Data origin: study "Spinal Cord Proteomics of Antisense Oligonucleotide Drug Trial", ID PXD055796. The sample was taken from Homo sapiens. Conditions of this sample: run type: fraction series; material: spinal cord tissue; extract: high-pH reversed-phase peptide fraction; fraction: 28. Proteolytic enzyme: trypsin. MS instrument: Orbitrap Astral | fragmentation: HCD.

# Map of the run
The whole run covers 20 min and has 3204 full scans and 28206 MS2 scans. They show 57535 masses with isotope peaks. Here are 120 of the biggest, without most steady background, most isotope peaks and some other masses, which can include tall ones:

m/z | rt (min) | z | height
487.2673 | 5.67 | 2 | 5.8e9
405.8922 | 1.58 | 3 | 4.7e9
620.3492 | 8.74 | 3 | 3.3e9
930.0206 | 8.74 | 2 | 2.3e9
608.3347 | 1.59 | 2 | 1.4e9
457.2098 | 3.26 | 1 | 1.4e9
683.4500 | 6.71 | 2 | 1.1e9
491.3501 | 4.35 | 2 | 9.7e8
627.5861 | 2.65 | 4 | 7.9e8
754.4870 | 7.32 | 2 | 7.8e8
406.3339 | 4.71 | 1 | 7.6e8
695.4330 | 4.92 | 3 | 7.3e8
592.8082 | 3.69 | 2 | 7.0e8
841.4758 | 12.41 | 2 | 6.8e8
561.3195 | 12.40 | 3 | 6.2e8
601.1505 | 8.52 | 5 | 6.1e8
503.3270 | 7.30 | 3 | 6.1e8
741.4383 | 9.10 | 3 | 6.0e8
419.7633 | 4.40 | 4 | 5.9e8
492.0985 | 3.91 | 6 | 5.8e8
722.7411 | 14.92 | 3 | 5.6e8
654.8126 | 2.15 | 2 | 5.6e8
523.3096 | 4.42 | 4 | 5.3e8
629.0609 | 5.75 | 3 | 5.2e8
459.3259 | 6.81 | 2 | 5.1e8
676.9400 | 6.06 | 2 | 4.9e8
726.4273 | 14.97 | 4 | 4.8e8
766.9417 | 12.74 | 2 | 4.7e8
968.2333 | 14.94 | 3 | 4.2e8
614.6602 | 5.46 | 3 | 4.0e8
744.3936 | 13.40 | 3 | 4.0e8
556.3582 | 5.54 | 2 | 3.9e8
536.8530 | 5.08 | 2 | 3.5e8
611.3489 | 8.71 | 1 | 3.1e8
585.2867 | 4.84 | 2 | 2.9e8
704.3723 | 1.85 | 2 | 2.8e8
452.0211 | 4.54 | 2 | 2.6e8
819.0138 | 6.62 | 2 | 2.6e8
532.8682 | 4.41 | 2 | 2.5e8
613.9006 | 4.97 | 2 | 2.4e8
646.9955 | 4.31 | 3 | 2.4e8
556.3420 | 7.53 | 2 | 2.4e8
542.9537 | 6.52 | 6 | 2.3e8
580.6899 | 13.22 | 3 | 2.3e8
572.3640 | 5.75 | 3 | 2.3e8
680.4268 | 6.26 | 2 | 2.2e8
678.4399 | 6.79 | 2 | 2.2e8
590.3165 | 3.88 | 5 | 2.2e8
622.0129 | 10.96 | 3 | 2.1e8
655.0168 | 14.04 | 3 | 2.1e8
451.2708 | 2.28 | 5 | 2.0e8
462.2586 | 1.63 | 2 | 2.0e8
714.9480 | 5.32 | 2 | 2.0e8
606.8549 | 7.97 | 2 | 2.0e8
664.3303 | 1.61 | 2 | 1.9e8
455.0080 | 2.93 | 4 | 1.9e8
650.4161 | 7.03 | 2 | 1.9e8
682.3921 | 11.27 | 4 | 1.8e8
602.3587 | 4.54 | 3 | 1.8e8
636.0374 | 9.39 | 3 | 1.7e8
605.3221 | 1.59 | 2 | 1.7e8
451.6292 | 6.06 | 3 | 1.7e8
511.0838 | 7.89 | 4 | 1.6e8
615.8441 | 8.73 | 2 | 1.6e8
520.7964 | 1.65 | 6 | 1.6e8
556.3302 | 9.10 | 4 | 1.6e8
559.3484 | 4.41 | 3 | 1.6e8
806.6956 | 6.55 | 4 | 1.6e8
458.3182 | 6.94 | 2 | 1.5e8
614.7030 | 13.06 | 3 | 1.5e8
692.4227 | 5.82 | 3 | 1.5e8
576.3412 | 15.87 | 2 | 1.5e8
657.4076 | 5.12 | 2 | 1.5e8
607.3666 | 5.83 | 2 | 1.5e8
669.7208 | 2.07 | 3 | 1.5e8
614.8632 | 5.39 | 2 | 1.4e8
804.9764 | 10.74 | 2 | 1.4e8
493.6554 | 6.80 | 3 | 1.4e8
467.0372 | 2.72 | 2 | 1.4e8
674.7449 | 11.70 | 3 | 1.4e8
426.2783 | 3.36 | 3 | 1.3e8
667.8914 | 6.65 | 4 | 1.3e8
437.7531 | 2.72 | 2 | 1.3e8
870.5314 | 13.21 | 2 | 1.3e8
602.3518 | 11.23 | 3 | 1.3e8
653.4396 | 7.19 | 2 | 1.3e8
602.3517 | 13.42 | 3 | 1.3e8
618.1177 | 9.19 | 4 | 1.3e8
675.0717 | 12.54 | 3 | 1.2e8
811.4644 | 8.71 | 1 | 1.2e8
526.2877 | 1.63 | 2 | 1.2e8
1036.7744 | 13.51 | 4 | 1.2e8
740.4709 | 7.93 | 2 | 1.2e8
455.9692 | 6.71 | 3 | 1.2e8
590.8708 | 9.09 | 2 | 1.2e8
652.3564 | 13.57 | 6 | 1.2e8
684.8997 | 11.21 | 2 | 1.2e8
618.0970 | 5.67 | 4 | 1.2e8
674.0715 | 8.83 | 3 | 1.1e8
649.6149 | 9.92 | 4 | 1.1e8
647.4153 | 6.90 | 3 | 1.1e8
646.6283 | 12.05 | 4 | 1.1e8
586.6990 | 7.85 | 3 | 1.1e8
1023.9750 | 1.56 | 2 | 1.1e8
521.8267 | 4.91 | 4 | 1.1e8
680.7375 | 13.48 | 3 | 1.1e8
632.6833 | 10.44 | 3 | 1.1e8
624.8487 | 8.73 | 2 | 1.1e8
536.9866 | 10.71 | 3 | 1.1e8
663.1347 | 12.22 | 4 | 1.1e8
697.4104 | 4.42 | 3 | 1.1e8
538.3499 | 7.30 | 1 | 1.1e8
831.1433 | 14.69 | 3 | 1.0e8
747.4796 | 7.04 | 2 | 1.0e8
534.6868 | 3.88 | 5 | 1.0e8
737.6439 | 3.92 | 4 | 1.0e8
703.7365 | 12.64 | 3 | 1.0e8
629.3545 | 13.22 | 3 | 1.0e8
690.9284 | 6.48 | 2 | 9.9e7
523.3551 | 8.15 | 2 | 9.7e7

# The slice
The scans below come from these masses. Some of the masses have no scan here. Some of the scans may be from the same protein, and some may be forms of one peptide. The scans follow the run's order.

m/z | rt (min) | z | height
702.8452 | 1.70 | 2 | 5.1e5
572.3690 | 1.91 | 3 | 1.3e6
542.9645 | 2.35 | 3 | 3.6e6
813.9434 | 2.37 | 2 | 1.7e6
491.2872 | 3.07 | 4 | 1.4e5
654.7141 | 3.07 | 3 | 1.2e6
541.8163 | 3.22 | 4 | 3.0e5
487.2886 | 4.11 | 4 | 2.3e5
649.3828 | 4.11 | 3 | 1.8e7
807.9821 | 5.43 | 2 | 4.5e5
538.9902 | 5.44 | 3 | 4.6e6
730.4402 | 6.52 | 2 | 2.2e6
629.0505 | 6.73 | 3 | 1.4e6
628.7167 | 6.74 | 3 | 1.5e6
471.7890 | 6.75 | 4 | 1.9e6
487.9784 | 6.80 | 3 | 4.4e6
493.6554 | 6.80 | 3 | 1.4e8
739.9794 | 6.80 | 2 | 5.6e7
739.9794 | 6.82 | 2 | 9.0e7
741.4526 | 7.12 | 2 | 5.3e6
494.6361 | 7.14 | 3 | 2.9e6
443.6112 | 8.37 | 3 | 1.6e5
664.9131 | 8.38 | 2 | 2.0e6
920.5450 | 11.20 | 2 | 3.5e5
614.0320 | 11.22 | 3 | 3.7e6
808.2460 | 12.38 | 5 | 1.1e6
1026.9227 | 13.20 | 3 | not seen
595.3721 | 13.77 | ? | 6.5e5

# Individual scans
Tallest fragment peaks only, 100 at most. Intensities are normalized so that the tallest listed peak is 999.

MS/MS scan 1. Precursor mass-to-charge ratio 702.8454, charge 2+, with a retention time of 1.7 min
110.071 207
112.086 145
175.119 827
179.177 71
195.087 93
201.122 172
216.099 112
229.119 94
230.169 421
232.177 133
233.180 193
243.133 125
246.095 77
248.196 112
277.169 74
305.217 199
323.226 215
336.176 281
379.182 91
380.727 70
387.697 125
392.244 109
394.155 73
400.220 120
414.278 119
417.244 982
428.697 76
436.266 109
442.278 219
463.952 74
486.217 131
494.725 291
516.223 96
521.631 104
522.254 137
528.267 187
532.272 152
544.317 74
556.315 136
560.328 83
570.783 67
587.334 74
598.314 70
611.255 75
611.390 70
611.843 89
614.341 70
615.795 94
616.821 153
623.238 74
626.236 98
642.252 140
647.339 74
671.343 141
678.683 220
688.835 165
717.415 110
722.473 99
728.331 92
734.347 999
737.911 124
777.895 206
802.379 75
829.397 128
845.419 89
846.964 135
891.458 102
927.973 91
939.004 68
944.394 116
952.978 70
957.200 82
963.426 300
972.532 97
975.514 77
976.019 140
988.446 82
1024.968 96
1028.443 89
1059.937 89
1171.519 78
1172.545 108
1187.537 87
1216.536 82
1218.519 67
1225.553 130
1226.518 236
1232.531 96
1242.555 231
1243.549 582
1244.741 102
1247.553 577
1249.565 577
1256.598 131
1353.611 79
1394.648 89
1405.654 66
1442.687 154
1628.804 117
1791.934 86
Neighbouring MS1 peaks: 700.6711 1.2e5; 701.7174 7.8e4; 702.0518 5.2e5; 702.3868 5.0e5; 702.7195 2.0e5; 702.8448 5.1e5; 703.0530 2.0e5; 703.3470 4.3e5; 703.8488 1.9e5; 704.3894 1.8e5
Ion assignments: 175.119 = y1; 417.244 = y3; 532.272 = y4; 734.347 = y6; 963.426 = y8; 442.278 = b1; 556.315 = b2; 671.343 = b3; 802.379 = b4; 988.446 = b6; 494.725 = b6(2+); 615.795 = b8(2+); 400.220 = y3-17; 428.697 = b5-17(2+); 486.217 = b6-17(2+); 414.278 = a1; 110.071 = imm H; 112.086 = imm R-17
Candidates:
1. [+304.2071]-HNDMADLER: secure, 99%
Source protein: Serine palmitoyltransferase 1 (SPTLC1, O15269)

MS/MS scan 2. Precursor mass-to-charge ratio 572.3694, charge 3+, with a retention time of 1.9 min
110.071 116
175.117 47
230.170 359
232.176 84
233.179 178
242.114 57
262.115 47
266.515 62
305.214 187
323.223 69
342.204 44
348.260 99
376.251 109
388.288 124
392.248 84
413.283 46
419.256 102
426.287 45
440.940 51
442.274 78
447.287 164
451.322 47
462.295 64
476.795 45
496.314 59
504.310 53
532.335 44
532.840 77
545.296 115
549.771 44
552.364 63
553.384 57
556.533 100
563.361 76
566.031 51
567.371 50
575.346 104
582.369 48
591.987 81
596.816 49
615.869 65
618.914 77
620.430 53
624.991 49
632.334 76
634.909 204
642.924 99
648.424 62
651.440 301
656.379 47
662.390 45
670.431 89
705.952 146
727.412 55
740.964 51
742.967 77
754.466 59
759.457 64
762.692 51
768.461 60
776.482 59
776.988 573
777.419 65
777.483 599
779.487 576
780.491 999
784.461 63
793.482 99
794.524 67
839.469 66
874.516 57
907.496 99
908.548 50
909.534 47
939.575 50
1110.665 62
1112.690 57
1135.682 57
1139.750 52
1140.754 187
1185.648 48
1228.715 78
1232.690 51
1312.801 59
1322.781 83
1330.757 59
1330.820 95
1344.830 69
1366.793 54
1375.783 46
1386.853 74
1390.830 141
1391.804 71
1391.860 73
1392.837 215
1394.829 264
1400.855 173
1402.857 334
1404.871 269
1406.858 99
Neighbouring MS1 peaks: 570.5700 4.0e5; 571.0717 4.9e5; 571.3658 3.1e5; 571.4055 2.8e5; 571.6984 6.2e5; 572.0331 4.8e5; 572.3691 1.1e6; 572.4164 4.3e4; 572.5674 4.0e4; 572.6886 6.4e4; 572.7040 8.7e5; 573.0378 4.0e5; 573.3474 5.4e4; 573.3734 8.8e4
Ion assignments: 451.322 = y1; 552.364 = y2; 651.440 = y3; 1140.754 = y5; 634.909 = y7(2+); 670.431 = y8(2+); 376.251 = b1; 447.287 = b2; 504.310 = b3; 575.346 = b4; 532.840 = b6(2+); 582.369 = b7(2+); 348.260 = a1; 305.214 = whole tag
Candidates:
1. [+304.2071]-AAGAGK[+304.2071]VTK[+304.2071]: probable, 90%
Source protein: Elongation factor 1-alpha 1 (EEF1A1, P68104) (or a close relative)

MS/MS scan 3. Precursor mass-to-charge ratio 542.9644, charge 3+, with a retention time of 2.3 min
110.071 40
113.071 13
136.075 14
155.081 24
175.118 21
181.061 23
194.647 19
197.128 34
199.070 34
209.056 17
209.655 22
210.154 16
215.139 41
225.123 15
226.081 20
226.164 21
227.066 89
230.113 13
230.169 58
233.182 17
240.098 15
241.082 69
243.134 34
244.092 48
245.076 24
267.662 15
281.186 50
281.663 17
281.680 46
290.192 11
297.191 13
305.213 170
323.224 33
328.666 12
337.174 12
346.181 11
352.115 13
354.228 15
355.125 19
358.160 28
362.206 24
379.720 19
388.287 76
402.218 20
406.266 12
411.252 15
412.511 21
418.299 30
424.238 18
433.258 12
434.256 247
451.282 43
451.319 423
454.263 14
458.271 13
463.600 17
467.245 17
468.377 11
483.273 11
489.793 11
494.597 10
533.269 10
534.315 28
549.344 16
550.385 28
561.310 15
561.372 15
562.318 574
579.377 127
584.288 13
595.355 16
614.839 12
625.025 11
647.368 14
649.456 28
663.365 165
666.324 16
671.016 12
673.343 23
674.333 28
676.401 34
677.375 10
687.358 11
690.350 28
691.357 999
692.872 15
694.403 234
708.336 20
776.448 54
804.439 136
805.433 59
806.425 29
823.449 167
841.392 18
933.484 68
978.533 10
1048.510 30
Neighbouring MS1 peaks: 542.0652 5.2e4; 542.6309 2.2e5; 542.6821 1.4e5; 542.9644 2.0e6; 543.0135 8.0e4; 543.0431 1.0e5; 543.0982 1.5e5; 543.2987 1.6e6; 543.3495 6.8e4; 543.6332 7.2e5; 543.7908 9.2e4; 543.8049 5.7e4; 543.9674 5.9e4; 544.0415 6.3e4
Ion assignments: 451.319 = y1; 226.164 = y1(2+); 579.377 = y2; 290.192 = y2(2+); 694.403 = y3; 823.449 = y4; 434.256 = b1; 562.318 = b2; 691.357 = b3; 804.439 = b4; 933.484 = b5; 1048.510 = b6; 281.680 = y2-17(2+); 677.375 = y3-17; 805.433 = y4-18; 806.425 = y4-17; 673.343 = b3-18; 674.333 = b3-17; 406.266 = a1; 534.315 = a2; 663.365 = a3; 776.448 = a4; 215.139 = internal-EI-28; 225.123 = internal-EI-18; 227.066 = internal-ED-18; 243.134 = internal-EI; 244.092 = internal-DQ; 245.076 = internal-ED; 358.160 = internal-IED; 305.213 = whole tag
Candidates:
1. [+304.2071]-EQEIEDQK[+304.2071]: secure, 99%
Source protein: Serine palmitoyltransferase 1 (SPTLC1, O15269)

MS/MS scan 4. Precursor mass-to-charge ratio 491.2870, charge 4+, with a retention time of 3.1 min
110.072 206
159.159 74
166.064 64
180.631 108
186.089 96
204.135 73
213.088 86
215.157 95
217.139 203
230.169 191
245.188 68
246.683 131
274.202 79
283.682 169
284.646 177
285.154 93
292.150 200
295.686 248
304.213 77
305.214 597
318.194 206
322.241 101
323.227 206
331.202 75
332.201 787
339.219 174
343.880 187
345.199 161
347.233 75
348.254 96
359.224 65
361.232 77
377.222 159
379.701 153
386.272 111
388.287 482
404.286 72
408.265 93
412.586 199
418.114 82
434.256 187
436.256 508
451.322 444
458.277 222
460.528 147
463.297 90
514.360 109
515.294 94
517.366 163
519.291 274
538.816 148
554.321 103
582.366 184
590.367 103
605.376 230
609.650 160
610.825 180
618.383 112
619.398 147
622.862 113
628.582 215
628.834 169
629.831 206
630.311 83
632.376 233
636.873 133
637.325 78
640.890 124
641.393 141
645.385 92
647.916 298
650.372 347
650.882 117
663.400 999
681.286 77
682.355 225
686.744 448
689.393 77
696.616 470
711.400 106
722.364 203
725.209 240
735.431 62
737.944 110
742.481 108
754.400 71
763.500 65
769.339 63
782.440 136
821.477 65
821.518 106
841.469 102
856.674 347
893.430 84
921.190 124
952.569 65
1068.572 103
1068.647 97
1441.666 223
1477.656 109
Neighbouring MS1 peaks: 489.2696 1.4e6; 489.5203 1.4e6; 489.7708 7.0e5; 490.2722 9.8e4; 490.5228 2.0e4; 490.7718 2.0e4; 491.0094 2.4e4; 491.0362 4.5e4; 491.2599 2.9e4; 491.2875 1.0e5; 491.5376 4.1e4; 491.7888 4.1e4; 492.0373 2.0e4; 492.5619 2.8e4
Ion assignments: 451.322 = y1; 283.682 = y2(2+); 663.400 = y3; 332.201 = y3(2+); 605.376 = y5(2+); 640.890 = y6(2+); 436.256 = b1; 682.355 = b3; 650.372 = b6(2+); 645.385 = y3-18; 632.376 = y6-17(2+); 519.291 = b2-64; 689.393 = b4-64; 408.265 = a1; 285.154 = internal-VAN; 305.214 = whole tag; 641.393 = y6(2+) M+1
Candidates:
1. [+304.2071]-MM[+15.9949]VANK[+304.2071]PDK[+304.2071]: secure, 98%
Source protein: Sorting nexin-2 (SNX2, O60749)

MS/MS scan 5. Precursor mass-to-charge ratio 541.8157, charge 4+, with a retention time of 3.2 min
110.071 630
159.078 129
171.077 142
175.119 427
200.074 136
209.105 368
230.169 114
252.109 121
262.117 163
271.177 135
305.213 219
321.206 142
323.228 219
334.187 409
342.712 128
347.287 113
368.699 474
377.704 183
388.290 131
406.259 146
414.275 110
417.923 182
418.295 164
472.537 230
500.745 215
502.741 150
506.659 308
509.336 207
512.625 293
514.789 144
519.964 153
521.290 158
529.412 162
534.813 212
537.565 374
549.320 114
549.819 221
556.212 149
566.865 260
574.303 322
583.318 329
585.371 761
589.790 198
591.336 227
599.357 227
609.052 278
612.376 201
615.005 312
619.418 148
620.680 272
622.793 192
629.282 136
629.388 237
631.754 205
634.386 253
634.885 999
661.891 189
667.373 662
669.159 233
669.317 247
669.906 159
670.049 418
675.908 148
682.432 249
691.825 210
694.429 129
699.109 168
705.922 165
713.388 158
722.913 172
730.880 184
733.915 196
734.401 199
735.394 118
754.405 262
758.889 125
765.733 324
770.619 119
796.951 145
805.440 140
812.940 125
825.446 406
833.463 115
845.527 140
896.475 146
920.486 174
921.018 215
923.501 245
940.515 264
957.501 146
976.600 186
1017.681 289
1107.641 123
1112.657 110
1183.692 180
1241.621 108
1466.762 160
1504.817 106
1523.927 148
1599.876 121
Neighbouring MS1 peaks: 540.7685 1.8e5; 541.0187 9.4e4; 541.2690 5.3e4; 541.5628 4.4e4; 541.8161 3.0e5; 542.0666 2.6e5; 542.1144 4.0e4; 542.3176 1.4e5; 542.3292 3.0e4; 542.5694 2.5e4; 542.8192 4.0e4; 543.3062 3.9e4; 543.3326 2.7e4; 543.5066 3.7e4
Ion assignments: 175.119 = y1; 585.371 = y5; 1017.681 = y6; 509.336 = y6(2+); 634.885 = y8(2+); 705.922 = y10(2+); 406.259 = b1; 667.373 = b3; 754.405 = b4; 825.446 = b5; 896.475 = b6; 574.303 = b8(2+); 271.177 = y2-17; 661.891 = y9-17(2+); 537.565 = precursor-17(4+); 110.071 = imm H; 305.213 = whole tag
Candidates:
1. [+304.2071]-TFNSAAHNK[+304.2071]PSLIR: secure, 99%
Source protein: Cullin-associated NEDD8-dissociated protein 1 (CAND1, Q86VP6)

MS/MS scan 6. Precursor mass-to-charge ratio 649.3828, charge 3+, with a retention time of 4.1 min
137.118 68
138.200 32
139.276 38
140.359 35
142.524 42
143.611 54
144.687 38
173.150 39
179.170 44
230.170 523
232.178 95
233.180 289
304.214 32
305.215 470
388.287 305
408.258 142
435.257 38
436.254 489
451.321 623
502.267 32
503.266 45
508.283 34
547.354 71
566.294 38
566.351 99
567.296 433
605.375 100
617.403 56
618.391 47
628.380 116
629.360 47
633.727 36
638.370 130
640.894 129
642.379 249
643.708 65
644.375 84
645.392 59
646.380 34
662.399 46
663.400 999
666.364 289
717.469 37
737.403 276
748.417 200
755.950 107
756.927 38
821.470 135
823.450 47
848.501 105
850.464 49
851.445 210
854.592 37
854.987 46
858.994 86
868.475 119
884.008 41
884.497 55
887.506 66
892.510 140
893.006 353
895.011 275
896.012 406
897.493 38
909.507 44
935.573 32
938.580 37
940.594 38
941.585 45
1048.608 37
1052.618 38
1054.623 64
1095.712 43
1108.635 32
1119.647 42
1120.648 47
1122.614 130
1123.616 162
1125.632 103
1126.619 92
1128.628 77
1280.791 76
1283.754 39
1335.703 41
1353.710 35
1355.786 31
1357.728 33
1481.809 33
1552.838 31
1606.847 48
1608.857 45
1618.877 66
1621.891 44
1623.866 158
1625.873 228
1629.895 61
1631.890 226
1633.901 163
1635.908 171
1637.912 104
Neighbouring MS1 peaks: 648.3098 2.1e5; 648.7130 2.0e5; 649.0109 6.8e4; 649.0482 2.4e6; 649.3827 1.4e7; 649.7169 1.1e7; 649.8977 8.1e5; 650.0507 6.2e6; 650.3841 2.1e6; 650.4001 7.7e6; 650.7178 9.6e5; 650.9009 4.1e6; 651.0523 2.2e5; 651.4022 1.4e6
Compared with scan 4, the neutral mass is about 15.99 Da lighter. The peaks in common include that scan's b1, y1, y3, y5(2+) and y6(2+). Shifted by that mass, divided by the ion's charge: scan 4's b3 to 666.364, b6(2+) to 642.379.
Ion assignments: 451.321 = y1; 566.351 = y2; 663.400 = y3; 1095.712 = y4; 605.375 = y5(2+); 1280.791 = y6; 640.894 = y6(2+); 755.950 = y8(2+); 436.254 = b1; 567.296 = b2; 666.364 = b3; 737.403 = b4; 851.445 = b5; 1283.754 = b6; 642.379 = b6(2+); 748.417 = b8(2+); 645.392 = y3-18; 646.380 = y3-17; 408.258 = a1; 638.370 = a3; 823.450 = a5; 643.708 = precursor-17(3+); 618.391 = internal-ANK[+304.2071]; 305.215 = whole tag
Candidates:
1. [+304.2071]-MMVANK[+304.2071]PDK[+304.2071]: secure, 99%
Source protein: Sorting nexin-2 (SNX2, O60749)

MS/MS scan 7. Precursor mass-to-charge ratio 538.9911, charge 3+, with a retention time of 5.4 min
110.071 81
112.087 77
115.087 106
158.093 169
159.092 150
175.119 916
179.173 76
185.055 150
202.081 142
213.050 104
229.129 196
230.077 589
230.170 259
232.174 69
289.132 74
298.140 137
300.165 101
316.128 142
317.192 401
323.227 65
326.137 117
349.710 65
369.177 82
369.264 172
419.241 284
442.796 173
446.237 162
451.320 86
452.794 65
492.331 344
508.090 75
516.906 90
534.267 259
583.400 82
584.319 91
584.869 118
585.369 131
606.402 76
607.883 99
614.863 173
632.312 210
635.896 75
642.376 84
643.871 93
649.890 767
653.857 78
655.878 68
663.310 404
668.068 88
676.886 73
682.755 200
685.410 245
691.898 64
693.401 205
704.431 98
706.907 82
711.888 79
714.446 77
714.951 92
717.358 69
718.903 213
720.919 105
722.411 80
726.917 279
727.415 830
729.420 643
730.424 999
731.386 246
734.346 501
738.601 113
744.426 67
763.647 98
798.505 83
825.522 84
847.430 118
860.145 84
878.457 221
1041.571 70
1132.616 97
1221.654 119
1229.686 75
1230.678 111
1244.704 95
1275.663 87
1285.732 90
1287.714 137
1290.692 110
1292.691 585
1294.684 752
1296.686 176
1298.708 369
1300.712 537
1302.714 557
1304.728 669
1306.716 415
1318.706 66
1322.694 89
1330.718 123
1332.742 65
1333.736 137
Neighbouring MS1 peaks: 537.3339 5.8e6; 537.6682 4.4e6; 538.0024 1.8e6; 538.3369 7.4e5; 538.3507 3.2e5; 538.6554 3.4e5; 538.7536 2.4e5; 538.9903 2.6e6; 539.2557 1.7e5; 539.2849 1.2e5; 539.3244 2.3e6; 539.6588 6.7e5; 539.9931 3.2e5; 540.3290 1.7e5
Ion assignments: 175.119 = y1; 317.192 = y3; 446.237 = y4; 632.312 = y5; 731.386 = y6; 878.457 = y7; 369.264 = b1(2+); 442.796 = b2(2+); 492.331 = b3(2+); 585.369 = b4(2+); 649.890 = b5(2+); 685.410 = b6(2+); 720.919 = b7(2+); 158.093 = y1-17; 229.129 = y2-17; 300.165 = y3-17; 112.087 = imm R-17; 159.092 = imm W
Candidates:
1. [+304.2071]-K[+304.2071]FVWEAAR: secure, 99%
Source protein: Carnosine synthase 1 (CARNS1, A5YM72)

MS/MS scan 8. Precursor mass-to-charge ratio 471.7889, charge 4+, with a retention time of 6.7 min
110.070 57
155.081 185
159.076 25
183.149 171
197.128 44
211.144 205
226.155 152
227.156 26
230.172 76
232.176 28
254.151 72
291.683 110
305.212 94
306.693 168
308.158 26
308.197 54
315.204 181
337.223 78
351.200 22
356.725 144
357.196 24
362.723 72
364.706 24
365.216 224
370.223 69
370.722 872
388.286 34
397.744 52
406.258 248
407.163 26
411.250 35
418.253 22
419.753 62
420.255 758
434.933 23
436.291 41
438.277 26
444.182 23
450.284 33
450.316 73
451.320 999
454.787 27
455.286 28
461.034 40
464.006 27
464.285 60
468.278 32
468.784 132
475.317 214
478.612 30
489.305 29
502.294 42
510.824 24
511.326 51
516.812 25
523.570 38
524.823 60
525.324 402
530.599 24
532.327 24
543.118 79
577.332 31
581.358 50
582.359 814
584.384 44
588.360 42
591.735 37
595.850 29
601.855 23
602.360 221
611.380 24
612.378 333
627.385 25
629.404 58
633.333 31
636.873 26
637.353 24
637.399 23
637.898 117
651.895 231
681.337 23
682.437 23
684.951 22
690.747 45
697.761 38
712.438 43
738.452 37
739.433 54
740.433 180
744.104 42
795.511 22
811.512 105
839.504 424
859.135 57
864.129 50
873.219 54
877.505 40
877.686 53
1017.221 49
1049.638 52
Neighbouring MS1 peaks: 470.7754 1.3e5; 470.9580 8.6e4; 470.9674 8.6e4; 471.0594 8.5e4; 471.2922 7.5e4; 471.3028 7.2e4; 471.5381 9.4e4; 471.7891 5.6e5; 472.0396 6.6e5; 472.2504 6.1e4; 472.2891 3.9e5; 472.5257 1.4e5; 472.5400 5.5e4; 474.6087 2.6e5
Ion assignments: 451.320 = y1; 582.359 = y2; 291.683 = y2(2+); 738.452 = y4; 418.253 = y5(2+); 475.317 = b2; 612.378 = b3; 306.693 = b3(2+); 740.433 = b4; 370.722 = b4(2+); 839.504 = b5; 420.255 = b5(2+); 468.784 = b6(2+); 1049.638 = b7; 525.324 = b7(2+); 602.360 = b9(2+); 651.895 = b10(2+); 411.250 = b5-18(2+); 516.812 = b7-17(2+); 584.384 = a3; 712.438 = a4; 811.512 = a5; 155.081 = internal-PG; 183.149 = internal-PL-28; 197.128 = internal-VP; 211.144 = internal-PL; 254.151 = internal-PGV; 308.197 = internal-PLP; 365.216 = internal-PLPG; 464.285 = internal-PLPGV; 110.070 = imm H; 305.212 = whole tag
Candidates:
1. [+304.2071]-AVHQVPLPGVMK[+304.2071]: secure, 99%
Source protein: Carnosine synthase 1 (CARNS1, A5YM72)

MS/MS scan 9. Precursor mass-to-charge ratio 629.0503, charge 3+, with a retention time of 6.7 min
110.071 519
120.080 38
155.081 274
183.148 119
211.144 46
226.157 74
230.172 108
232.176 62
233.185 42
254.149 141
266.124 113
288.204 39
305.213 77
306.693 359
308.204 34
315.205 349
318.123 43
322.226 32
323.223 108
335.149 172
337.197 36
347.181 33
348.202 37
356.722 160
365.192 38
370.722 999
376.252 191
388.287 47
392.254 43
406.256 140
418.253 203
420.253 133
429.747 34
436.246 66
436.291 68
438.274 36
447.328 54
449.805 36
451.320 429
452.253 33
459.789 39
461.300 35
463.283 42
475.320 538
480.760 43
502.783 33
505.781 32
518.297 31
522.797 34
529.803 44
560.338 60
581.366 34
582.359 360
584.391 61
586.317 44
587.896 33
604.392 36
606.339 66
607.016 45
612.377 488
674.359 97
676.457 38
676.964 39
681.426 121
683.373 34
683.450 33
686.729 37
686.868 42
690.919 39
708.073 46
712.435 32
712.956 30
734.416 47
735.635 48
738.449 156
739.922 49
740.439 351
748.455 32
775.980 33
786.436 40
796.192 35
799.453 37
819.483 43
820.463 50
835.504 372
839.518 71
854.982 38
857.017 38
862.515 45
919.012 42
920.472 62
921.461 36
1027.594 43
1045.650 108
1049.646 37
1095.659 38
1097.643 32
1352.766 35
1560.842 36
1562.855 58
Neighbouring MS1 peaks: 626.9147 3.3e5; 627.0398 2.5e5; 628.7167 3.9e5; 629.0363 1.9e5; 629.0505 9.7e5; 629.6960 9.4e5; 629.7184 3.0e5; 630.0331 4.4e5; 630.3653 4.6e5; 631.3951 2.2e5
Ion assignments: 451.320 = y1; 582.359 = y2; 681.426 = y3; 738.449 = y4; 835.504 = y5; 418.253 = y5(2+); 1045.650 = y7; 376.252 = b1; 475.320 = b2; 612.377 = b3; 306.693 = b3(2+); 740.439 = b4; 370.722 = b4(2+); 420.253 = b5(2+); 1049.646 = b7; 447.328 = a2; 584.391 = a3; 155.081 = internal-PG; 183.148 = internal-PL-28; 211.144 = internal-PL; 254.149 = internal-PGV; 266.124 = internal-HQ; 365.192 = internal-VHQ; 438.274 = internal-QVPL; 110.071 = imm H; 305.213 = whole tag
Candidates:
1. [+304.2071]-AVHQVPLPGVMK[+304.2071] as its M+1 isotope: secure, 99%
Source protein: Carnosine synthase 1 (CARNS1, A5YM72)

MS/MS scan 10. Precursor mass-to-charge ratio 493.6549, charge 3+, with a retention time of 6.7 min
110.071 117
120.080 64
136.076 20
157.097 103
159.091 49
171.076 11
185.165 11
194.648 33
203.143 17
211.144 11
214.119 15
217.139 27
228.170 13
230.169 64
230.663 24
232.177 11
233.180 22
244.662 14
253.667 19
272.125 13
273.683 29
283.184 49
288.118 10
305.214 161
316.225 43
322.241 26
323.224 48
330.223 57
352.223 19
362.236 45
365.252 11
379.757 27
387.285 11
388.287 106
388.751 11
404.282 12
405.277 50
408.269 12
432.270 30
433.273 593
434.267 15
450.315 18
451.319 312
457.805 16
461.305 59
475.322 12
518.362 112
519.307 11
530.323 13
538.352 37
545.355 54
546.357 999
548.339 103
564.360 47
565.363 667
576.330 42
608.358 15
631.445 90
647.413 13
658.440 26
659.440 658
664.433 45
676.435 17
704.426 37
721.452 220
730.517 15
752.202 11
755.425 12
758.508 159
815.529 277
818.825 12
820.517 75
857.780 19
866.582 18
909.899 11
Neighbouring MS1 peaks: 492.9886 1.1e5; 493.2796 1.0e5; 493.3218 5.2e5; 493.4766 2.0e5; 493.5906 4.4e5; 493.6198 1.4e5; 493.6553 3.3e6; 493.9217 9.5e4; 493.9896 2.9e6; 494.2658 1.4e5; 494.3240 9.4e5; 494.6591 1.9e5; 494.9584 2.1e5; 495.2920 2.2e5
Ion assignments: 451.319 = y1; 565.363 = y2; 283.184 = y2(2+); 664.433 = y3; 721.452 = y4; 820.517 = y5; 433.273 = b1; 546.357 = b2; 659.440 = b3; 758.508 = b4; 815.529 = b5; 548.339 = y2-17; 704.426 = y4-17; 405.277 = a1; 518.362 = a2; 631.445 = a3; 730.517 = a4; 157.097 = internal-VG; 214.119 = internal-VN; 305.214 = whole tag
Candidates:
1. [+304.2071]-QLIVGVNK[+304.2071]: probable, 85%
2. [+304.2071]-QILVGVNK[+304.2071]: outside chance, 10%
Mass alone cannot separate the I and L versions.
Source protein: Elongation factor 1-alpha 1 (EEF1A1, P68104) (or a close relative)

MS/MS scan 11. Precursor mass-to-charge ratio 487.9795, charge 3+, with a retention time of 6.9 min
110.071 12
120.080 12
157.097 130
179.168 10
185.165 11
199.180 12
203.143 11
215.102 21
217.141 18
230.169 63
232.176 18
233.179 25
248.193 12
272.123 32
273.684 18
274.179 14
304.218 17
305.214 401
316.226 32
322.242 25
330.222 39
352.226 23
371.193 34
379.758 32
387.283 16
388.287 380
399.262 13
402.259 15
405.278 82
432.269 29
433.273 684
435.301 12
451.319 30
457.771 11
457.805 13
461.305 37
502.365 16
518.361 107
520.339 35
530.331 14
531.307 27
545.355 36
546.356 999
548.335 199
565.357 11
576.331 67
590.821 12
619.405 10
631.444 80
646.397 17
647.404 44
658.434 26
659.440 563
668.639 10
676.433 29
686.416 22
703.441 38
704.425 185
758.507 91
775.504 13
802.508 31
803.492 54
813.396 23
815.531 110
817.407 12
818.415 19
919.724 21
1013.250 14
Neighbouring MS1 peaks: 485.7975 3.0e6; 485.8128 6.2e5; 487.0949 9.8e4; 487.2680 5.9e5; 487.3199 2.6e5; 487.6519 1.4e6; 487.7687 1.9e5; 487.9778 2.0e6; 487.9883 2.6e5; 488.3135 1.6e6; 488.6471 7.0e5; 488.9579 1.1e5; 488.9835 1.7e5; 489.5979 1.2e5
Compared with scan 10, this peptide measures about 17.03 Da lighter. Recurring here: that scan's b1, b2, b3, b4, b5 and y1. Shifted by that mass: scan 10's y2 to 548.335, y3 to 647.404, y4 to 704.425, y5 to 803.492.
Ion assignments: 451.319 = y1; 548.335 = y2; 647.404 = y3; 704.425 = y4; 803.492 = y5; 433.273 = b1; 546.356 = b2; 659.440 = b3; 758.507 = b4; 815.531 = b5; 531.307 = y2-17; 686.416 = y4-18; 405.278 = a1; 518.361 = a2; 631.444 = a3; 157.097 = internal-VG; 305.214 = whole tag
Candidates:
1. [+304.2071]-QLIVGVN[-17.0265]K[+304.2071]: favoured, 75%
Source protein: Elongation factor 1-alpha 1 (EEF1A1, P68104) (or a close relative), if the peptide is right

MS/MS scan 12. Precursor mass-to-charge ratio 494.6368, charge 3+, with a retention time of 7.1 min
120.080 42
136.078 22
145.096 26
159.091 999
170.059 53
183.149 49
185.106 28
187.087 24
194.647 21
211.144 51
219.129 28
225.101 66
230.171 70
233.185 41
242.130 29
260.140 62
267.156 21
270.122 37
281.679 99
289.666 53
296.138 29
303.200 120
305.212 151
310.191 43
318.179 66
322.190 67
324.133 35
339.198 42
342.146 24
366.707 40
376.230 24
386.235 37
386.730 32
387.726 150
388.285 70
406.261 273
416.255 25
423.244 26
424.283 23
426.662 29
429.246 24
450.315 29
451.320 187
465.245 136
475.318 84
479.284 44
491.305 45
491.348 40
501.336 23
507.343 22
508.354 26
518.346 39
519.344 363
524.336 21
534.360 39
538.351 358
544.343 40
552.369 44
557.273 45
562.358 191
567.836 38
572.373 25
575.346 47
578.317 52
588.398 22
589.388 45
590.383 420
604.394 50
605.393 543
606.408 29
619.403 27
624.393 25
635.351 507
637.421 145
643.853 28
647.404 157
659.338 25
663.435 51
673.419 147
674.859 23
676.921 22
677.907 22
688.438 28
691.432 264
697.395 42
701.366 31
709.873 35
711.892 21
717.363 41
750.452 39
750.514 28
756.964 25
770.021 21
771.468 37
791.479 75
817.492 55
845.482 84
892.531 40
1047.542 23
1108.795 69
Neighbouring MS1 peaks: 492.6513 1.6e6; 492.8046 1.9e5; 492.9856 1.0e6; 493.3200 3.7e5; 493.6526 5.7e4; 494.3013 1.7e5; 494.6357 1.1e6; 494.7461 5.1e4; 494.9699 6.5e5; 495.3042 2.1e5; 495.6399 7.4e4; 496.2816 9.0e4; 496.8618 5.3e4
Ion assignments: 451.320 = y1; 538.351 = y2; 637.421 = y3; 424.283 = y5(2+); 465.245 = b1; 635.351 = b3; 845.482 = b5; 817.492 = a5; 305.212 = whole tag
Candidates:
1. [+304.2071]-C[+57.0215]LGPLVSK[+304.2071]: secure, 99%
Source protein: Cullin-associated NEDD8-dissociated protein 1 (CAND1, Q86VP6)

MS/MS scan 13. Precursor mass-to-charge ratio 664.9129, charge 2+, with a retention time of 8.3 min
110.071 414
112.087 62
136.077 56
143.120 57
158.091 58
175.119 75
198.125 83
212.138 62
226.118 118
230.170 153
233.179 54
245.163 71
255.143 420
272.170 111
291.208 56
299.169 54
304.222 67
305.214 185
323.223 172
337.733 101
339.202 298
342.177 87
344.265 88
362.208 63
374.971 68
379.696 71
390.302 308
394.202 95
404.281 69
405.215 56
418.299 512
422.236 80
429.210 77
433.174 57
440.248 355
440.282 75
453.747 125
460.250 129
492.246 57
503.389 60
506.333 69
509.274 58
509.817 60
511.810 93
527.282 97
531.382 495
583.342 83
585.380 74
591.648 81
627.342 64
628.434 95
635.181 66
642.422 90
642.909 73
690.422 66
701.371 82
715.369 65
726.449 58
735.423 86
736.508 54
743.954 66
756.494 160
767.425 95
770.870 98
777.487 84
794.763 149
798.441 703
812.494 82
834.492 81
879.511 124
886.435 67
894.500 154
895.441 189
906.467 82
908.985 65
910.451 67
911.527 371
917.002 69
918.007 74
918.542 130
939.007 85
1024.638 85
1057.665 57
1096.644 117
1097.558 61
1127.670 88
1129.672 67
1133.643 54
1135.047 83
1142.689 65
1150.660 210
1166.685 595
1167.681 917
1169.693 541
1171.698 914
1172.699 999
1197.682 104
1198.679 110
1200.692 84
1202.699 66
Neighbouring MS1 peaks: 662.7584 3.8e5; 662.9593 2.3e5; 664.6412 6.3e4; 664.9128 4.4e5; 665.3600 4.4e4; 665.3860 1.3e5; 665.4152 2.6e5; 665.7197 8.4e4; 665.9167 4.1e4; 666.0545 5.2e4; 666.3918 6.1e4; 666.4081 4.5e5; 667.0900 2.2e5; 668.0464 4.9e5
Ion assignments: 175.119 = y1; 272.170 = y2; 460.250 = y4; 798.441 = y7; 911.527 = y8; 418.299 = b1; 531.382 = b2; 628.434 = b3; 756.494 = b4; 1057.665 = b7; 158.091 = y1-17; 255.143 = y2-17; 342.177 = y3-17; 894.500 = y8-17; 390.302 = a1; 503.389 = a2; 339.202 = internal-LPQ; 440.248 = internal-PQLT; 527.282 = internal-PQLTS; 112.087 = imm R-17; 305.214 = whole tag
Candidates:
1. [+304.2071]-LLPQLTSPR: secure, 99%
Source protein: Cullin-associated NEDD8-dissociated protein 1 (CAND1, Q86VP6)

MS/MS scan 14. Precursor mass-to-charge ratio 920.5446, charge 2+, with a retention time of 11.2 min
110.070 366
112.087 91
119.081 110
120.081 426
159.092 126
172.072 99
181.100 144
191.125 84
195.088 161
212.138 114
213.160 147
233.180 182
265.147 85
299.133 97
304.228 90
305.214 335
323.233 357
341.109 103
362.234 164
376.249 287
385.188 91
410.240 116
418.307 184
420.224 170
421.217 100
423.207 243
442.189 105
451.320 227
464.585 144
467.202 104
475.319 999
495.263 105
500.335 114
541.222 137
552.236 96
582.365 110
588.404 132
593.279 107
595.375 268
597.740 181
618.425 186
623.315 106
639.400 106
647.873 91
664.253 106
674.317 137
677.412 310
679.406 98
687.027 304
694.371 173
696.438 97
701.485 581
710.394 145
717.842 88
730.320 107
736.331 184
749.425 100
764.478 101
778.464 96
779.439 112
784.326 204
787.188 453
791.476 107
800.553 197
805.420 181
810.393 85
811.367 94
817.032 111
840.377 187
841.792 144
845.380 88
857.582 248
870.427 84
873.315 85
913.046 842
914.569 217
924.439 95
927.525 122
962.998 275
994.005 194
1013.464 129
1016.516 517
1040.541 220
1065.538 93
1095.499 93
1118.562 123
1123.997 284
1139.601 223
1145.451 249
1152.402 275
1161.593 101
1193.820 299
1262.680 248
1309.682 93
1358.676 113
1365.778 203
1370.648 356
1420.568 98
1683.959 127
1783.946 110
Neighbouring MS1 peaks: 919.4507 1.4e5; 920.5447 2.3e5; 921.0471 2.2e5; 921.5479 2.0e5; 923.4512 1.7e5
Ion assignments: 451.320 = y1; 595.375 = y3; 710.394 = y4; 870.427 = y5; 1040.541 = y7; 1139.601 = y8; 1365.778 = y10; 376.249 = b1; 475.319 = b2; 588.404 = b3; 701.485 = b4; 800.553 = b5; 857.582 = b6; 305.214 = whole tag
Candidates:
1. [+304.2071]-AVLLVGLC[+57.0215]DSGK[+304.2071]: secure, 99%
Source protein: Signal recognition particle receptor subunit beta (SRPRB, Q9Y5M8)

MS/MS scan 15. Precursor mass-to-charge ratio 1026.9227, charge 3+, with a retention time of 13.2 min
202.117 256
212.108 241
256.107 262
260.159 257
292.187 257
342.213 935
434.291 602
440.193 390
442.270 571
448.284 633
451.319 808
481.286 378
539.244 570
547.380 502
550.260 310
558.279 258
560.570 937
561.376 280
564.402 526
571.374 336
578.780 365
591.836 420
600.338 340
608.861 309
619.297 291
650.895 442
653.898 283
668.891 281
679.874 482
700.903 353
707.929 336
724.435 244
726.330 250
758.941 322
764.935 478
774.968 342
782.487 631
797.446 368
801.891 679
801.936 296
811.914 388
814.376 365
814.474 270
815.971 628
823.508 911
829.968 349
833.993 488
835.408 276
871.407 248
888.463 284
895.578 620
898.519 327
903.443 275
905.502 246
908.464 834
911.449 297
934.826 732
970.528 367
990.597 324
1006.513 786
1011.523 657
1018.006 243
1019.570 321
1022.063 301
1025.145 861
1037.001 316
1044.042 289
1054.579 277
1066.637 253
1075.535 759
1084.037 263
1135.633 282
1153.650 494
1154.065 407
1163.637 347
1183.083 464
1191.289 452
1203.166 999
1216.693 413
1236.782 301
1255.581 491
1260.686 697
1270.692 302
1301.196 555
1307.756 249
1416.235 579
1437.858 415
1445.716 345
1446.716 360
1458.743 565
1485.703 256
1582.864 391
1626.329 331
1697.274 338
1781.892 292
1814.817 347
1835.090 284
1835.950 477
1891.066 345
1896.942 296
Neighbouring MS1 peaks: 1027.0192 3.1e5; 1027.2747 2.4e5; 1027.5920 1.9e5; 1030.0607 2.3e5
Ion assignments: 451.319 = y1; 564.402 = y2; 724.435 = y3; 823.508 = y4; 1216.693 = y8; 608.861 = y8(2+); 442.270 = b1; 342.213 = b3(2+); 782.487 = b4; 895.578 = b5; 448.284 = b5(2+); 561.376 = b7(2+); 1236.782 = b8; 1437.858 = b10; 434.291 = y1-17; 547.380 = y2-17; 600.338 = y8-17(2+); 970.528 = y15-18(2+); 653.898 = b9-17(2+); 758.941 = b11-18(2+); 815.971 = b12-17(2+)
Candidates:
1. [+304.2071]-HLQVILLDSNPLQSPPAQVC[+57.0215]LK[+304.2071]: secure, 99%
Source protein: Leucine-rich repeat and calponin homology domain-containing protein 4 (LRCH4, O75427)

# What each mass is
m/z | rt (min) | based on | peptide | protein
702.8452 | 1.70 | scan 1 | [+304.2071]-HNDMADLER | SPTLC1
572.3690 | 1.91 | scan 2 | [+304.2071]-AAGAGK[+304.2071]VTK[+304.2071] | EEF1A1 (or a close relative)
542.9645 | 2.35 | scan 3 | [+304.2071]-EQEIEDQK[+304.2071] | SPTLC1
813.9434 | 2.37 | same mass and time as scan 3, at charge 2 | [+304.2071]-EQEIEDQK[+304.2071] | SPTLC1
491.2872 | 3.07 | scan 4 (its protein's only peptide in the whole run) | [+304.2071]-MM[+15.9949]VANK[+304.2071]PDK[+304.2071] | SNX2 (rests on one peptide)
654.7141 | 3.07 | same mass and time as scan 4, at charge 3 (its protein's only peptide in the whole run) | [+304.2071]-MM[+15.9949]VANK[+304.2071]PDK[+304.2071] | SNX2 (rests on one peptide)
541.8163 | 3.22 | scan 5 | [+304.2071]-TFNSAAHNK[+304.2071]PSLIR | CAND1
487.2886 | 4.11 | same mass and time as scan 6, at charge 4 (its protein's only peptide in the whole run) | [+304.2071]-MMVANK[+304.2071]PDK[+304.2071] | SNX2 (rests on one peptide)
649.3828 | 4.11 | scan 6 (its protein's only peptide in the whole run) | [+304.2071]-MMVANK[+304.2071]PDK[+304.2071] | SNX2 (rests on one peptide)
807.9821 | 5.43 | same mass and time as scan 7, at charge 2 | [+304.2071]-K[+304.2071]FVWEAAR | CARNS1
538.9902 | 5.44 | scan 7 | [+304.2071]-K[+304.2071]FVWEAAR | CARNS1
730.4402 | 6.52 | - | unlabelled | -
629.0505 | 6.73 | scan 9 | [+304.2071]-AVHQVPLPGVMK[+304.2071] as its M+1 isotope | CARNS1
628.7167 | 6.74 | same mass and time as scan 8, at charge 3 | [+304.2071]-AVHQVPLPGVMK[+304.2071] | CARNS1
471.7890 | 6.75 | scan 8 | [+304.2071]-AVHQVPLPGVMK[+304.2071] | CARNS1
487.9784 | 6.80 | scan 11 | [+304.2071]-QLIVGVN[-17.0265]K[+304.2071] (uncertain) | EEF1A1 (or a close relative), if the peptide is right
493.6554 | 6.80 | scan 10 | [+304.2071]-QLIVGVNK[+304.2071] | EEF1A1 (or a close relative)
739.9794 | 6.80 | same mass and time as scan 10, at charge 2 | [+304.2071]-QLIVGVNK[+304.2071] | EEF1A1 (or a close relative)
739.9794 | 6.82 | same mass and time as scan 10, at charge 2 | [+304.2071]-QLIVGVNK[+304.2071] | EEF1A1 (or a close relative)
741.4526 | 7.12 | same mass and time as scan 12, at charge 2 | [+304.2071]-C[+57.0215]LGPLVSK[+304.2071] | CAND1
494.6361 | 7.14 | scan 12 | [+304.2071]-C[+57.0215]LGPLVSK[+304.2071] | CAND1
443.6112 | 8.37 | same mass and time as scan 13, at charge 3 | [+304.2071]-LLPQLTSPR | CAND1
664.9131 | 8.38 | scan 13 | [+304.2071]-LLPQLTSPR | CAND1
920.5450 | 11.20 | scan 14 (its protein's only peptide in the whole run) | [+304.2071]-AVLLVGLC[+57.0215]DSGK[+304.2071] | SRPRB (rests on one peptide)
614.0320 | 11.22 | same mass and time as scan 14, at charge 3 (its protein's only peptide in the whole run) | [+304.2071]-AVLLVGLC[+57.0215]DSGK[+304.2071] | SRPRB (rests on one peptide)
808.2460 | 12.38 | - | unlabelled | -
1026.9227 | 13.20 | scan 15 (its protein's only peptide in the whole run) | [+304.2071]-HLQVILLDSNPLQSPPAQVC[+57.0215]LK[+304.2071] | LRCH4 (rests on one peptide)
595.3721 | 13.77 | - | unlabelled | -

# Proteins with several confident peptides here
- Scans 1 and 3: 2 peptides of Serine palmitoyltransferase 1 (SPTLC1, O15269). These scans cover residues 211-219 and 223-230 of its 473 residues.
- Scans 2 and 10: 2 peptides of Elongation factor 1-alpha 1 (EEF1A1, P68104). These scans cover residues 147-154 and 445-453 of its 462 residues. Each could also come from a close relative. Scan 11 may belong here too.
- Scans 5, 12 and 13: 3 peptides of Cullin-associated NEDD8-dissociated protein 1 (CAND1, Q86VP6). These scans cover residues 71-78, 180-188 and 1029-1042 of its 1230 residues.
- Scans 7, 8 and 9: 2 peptides of Carnosine synthase 1 (CARNS1, A5YM72). These scans cover residues 407-414 and 541-552 of its 827 residues.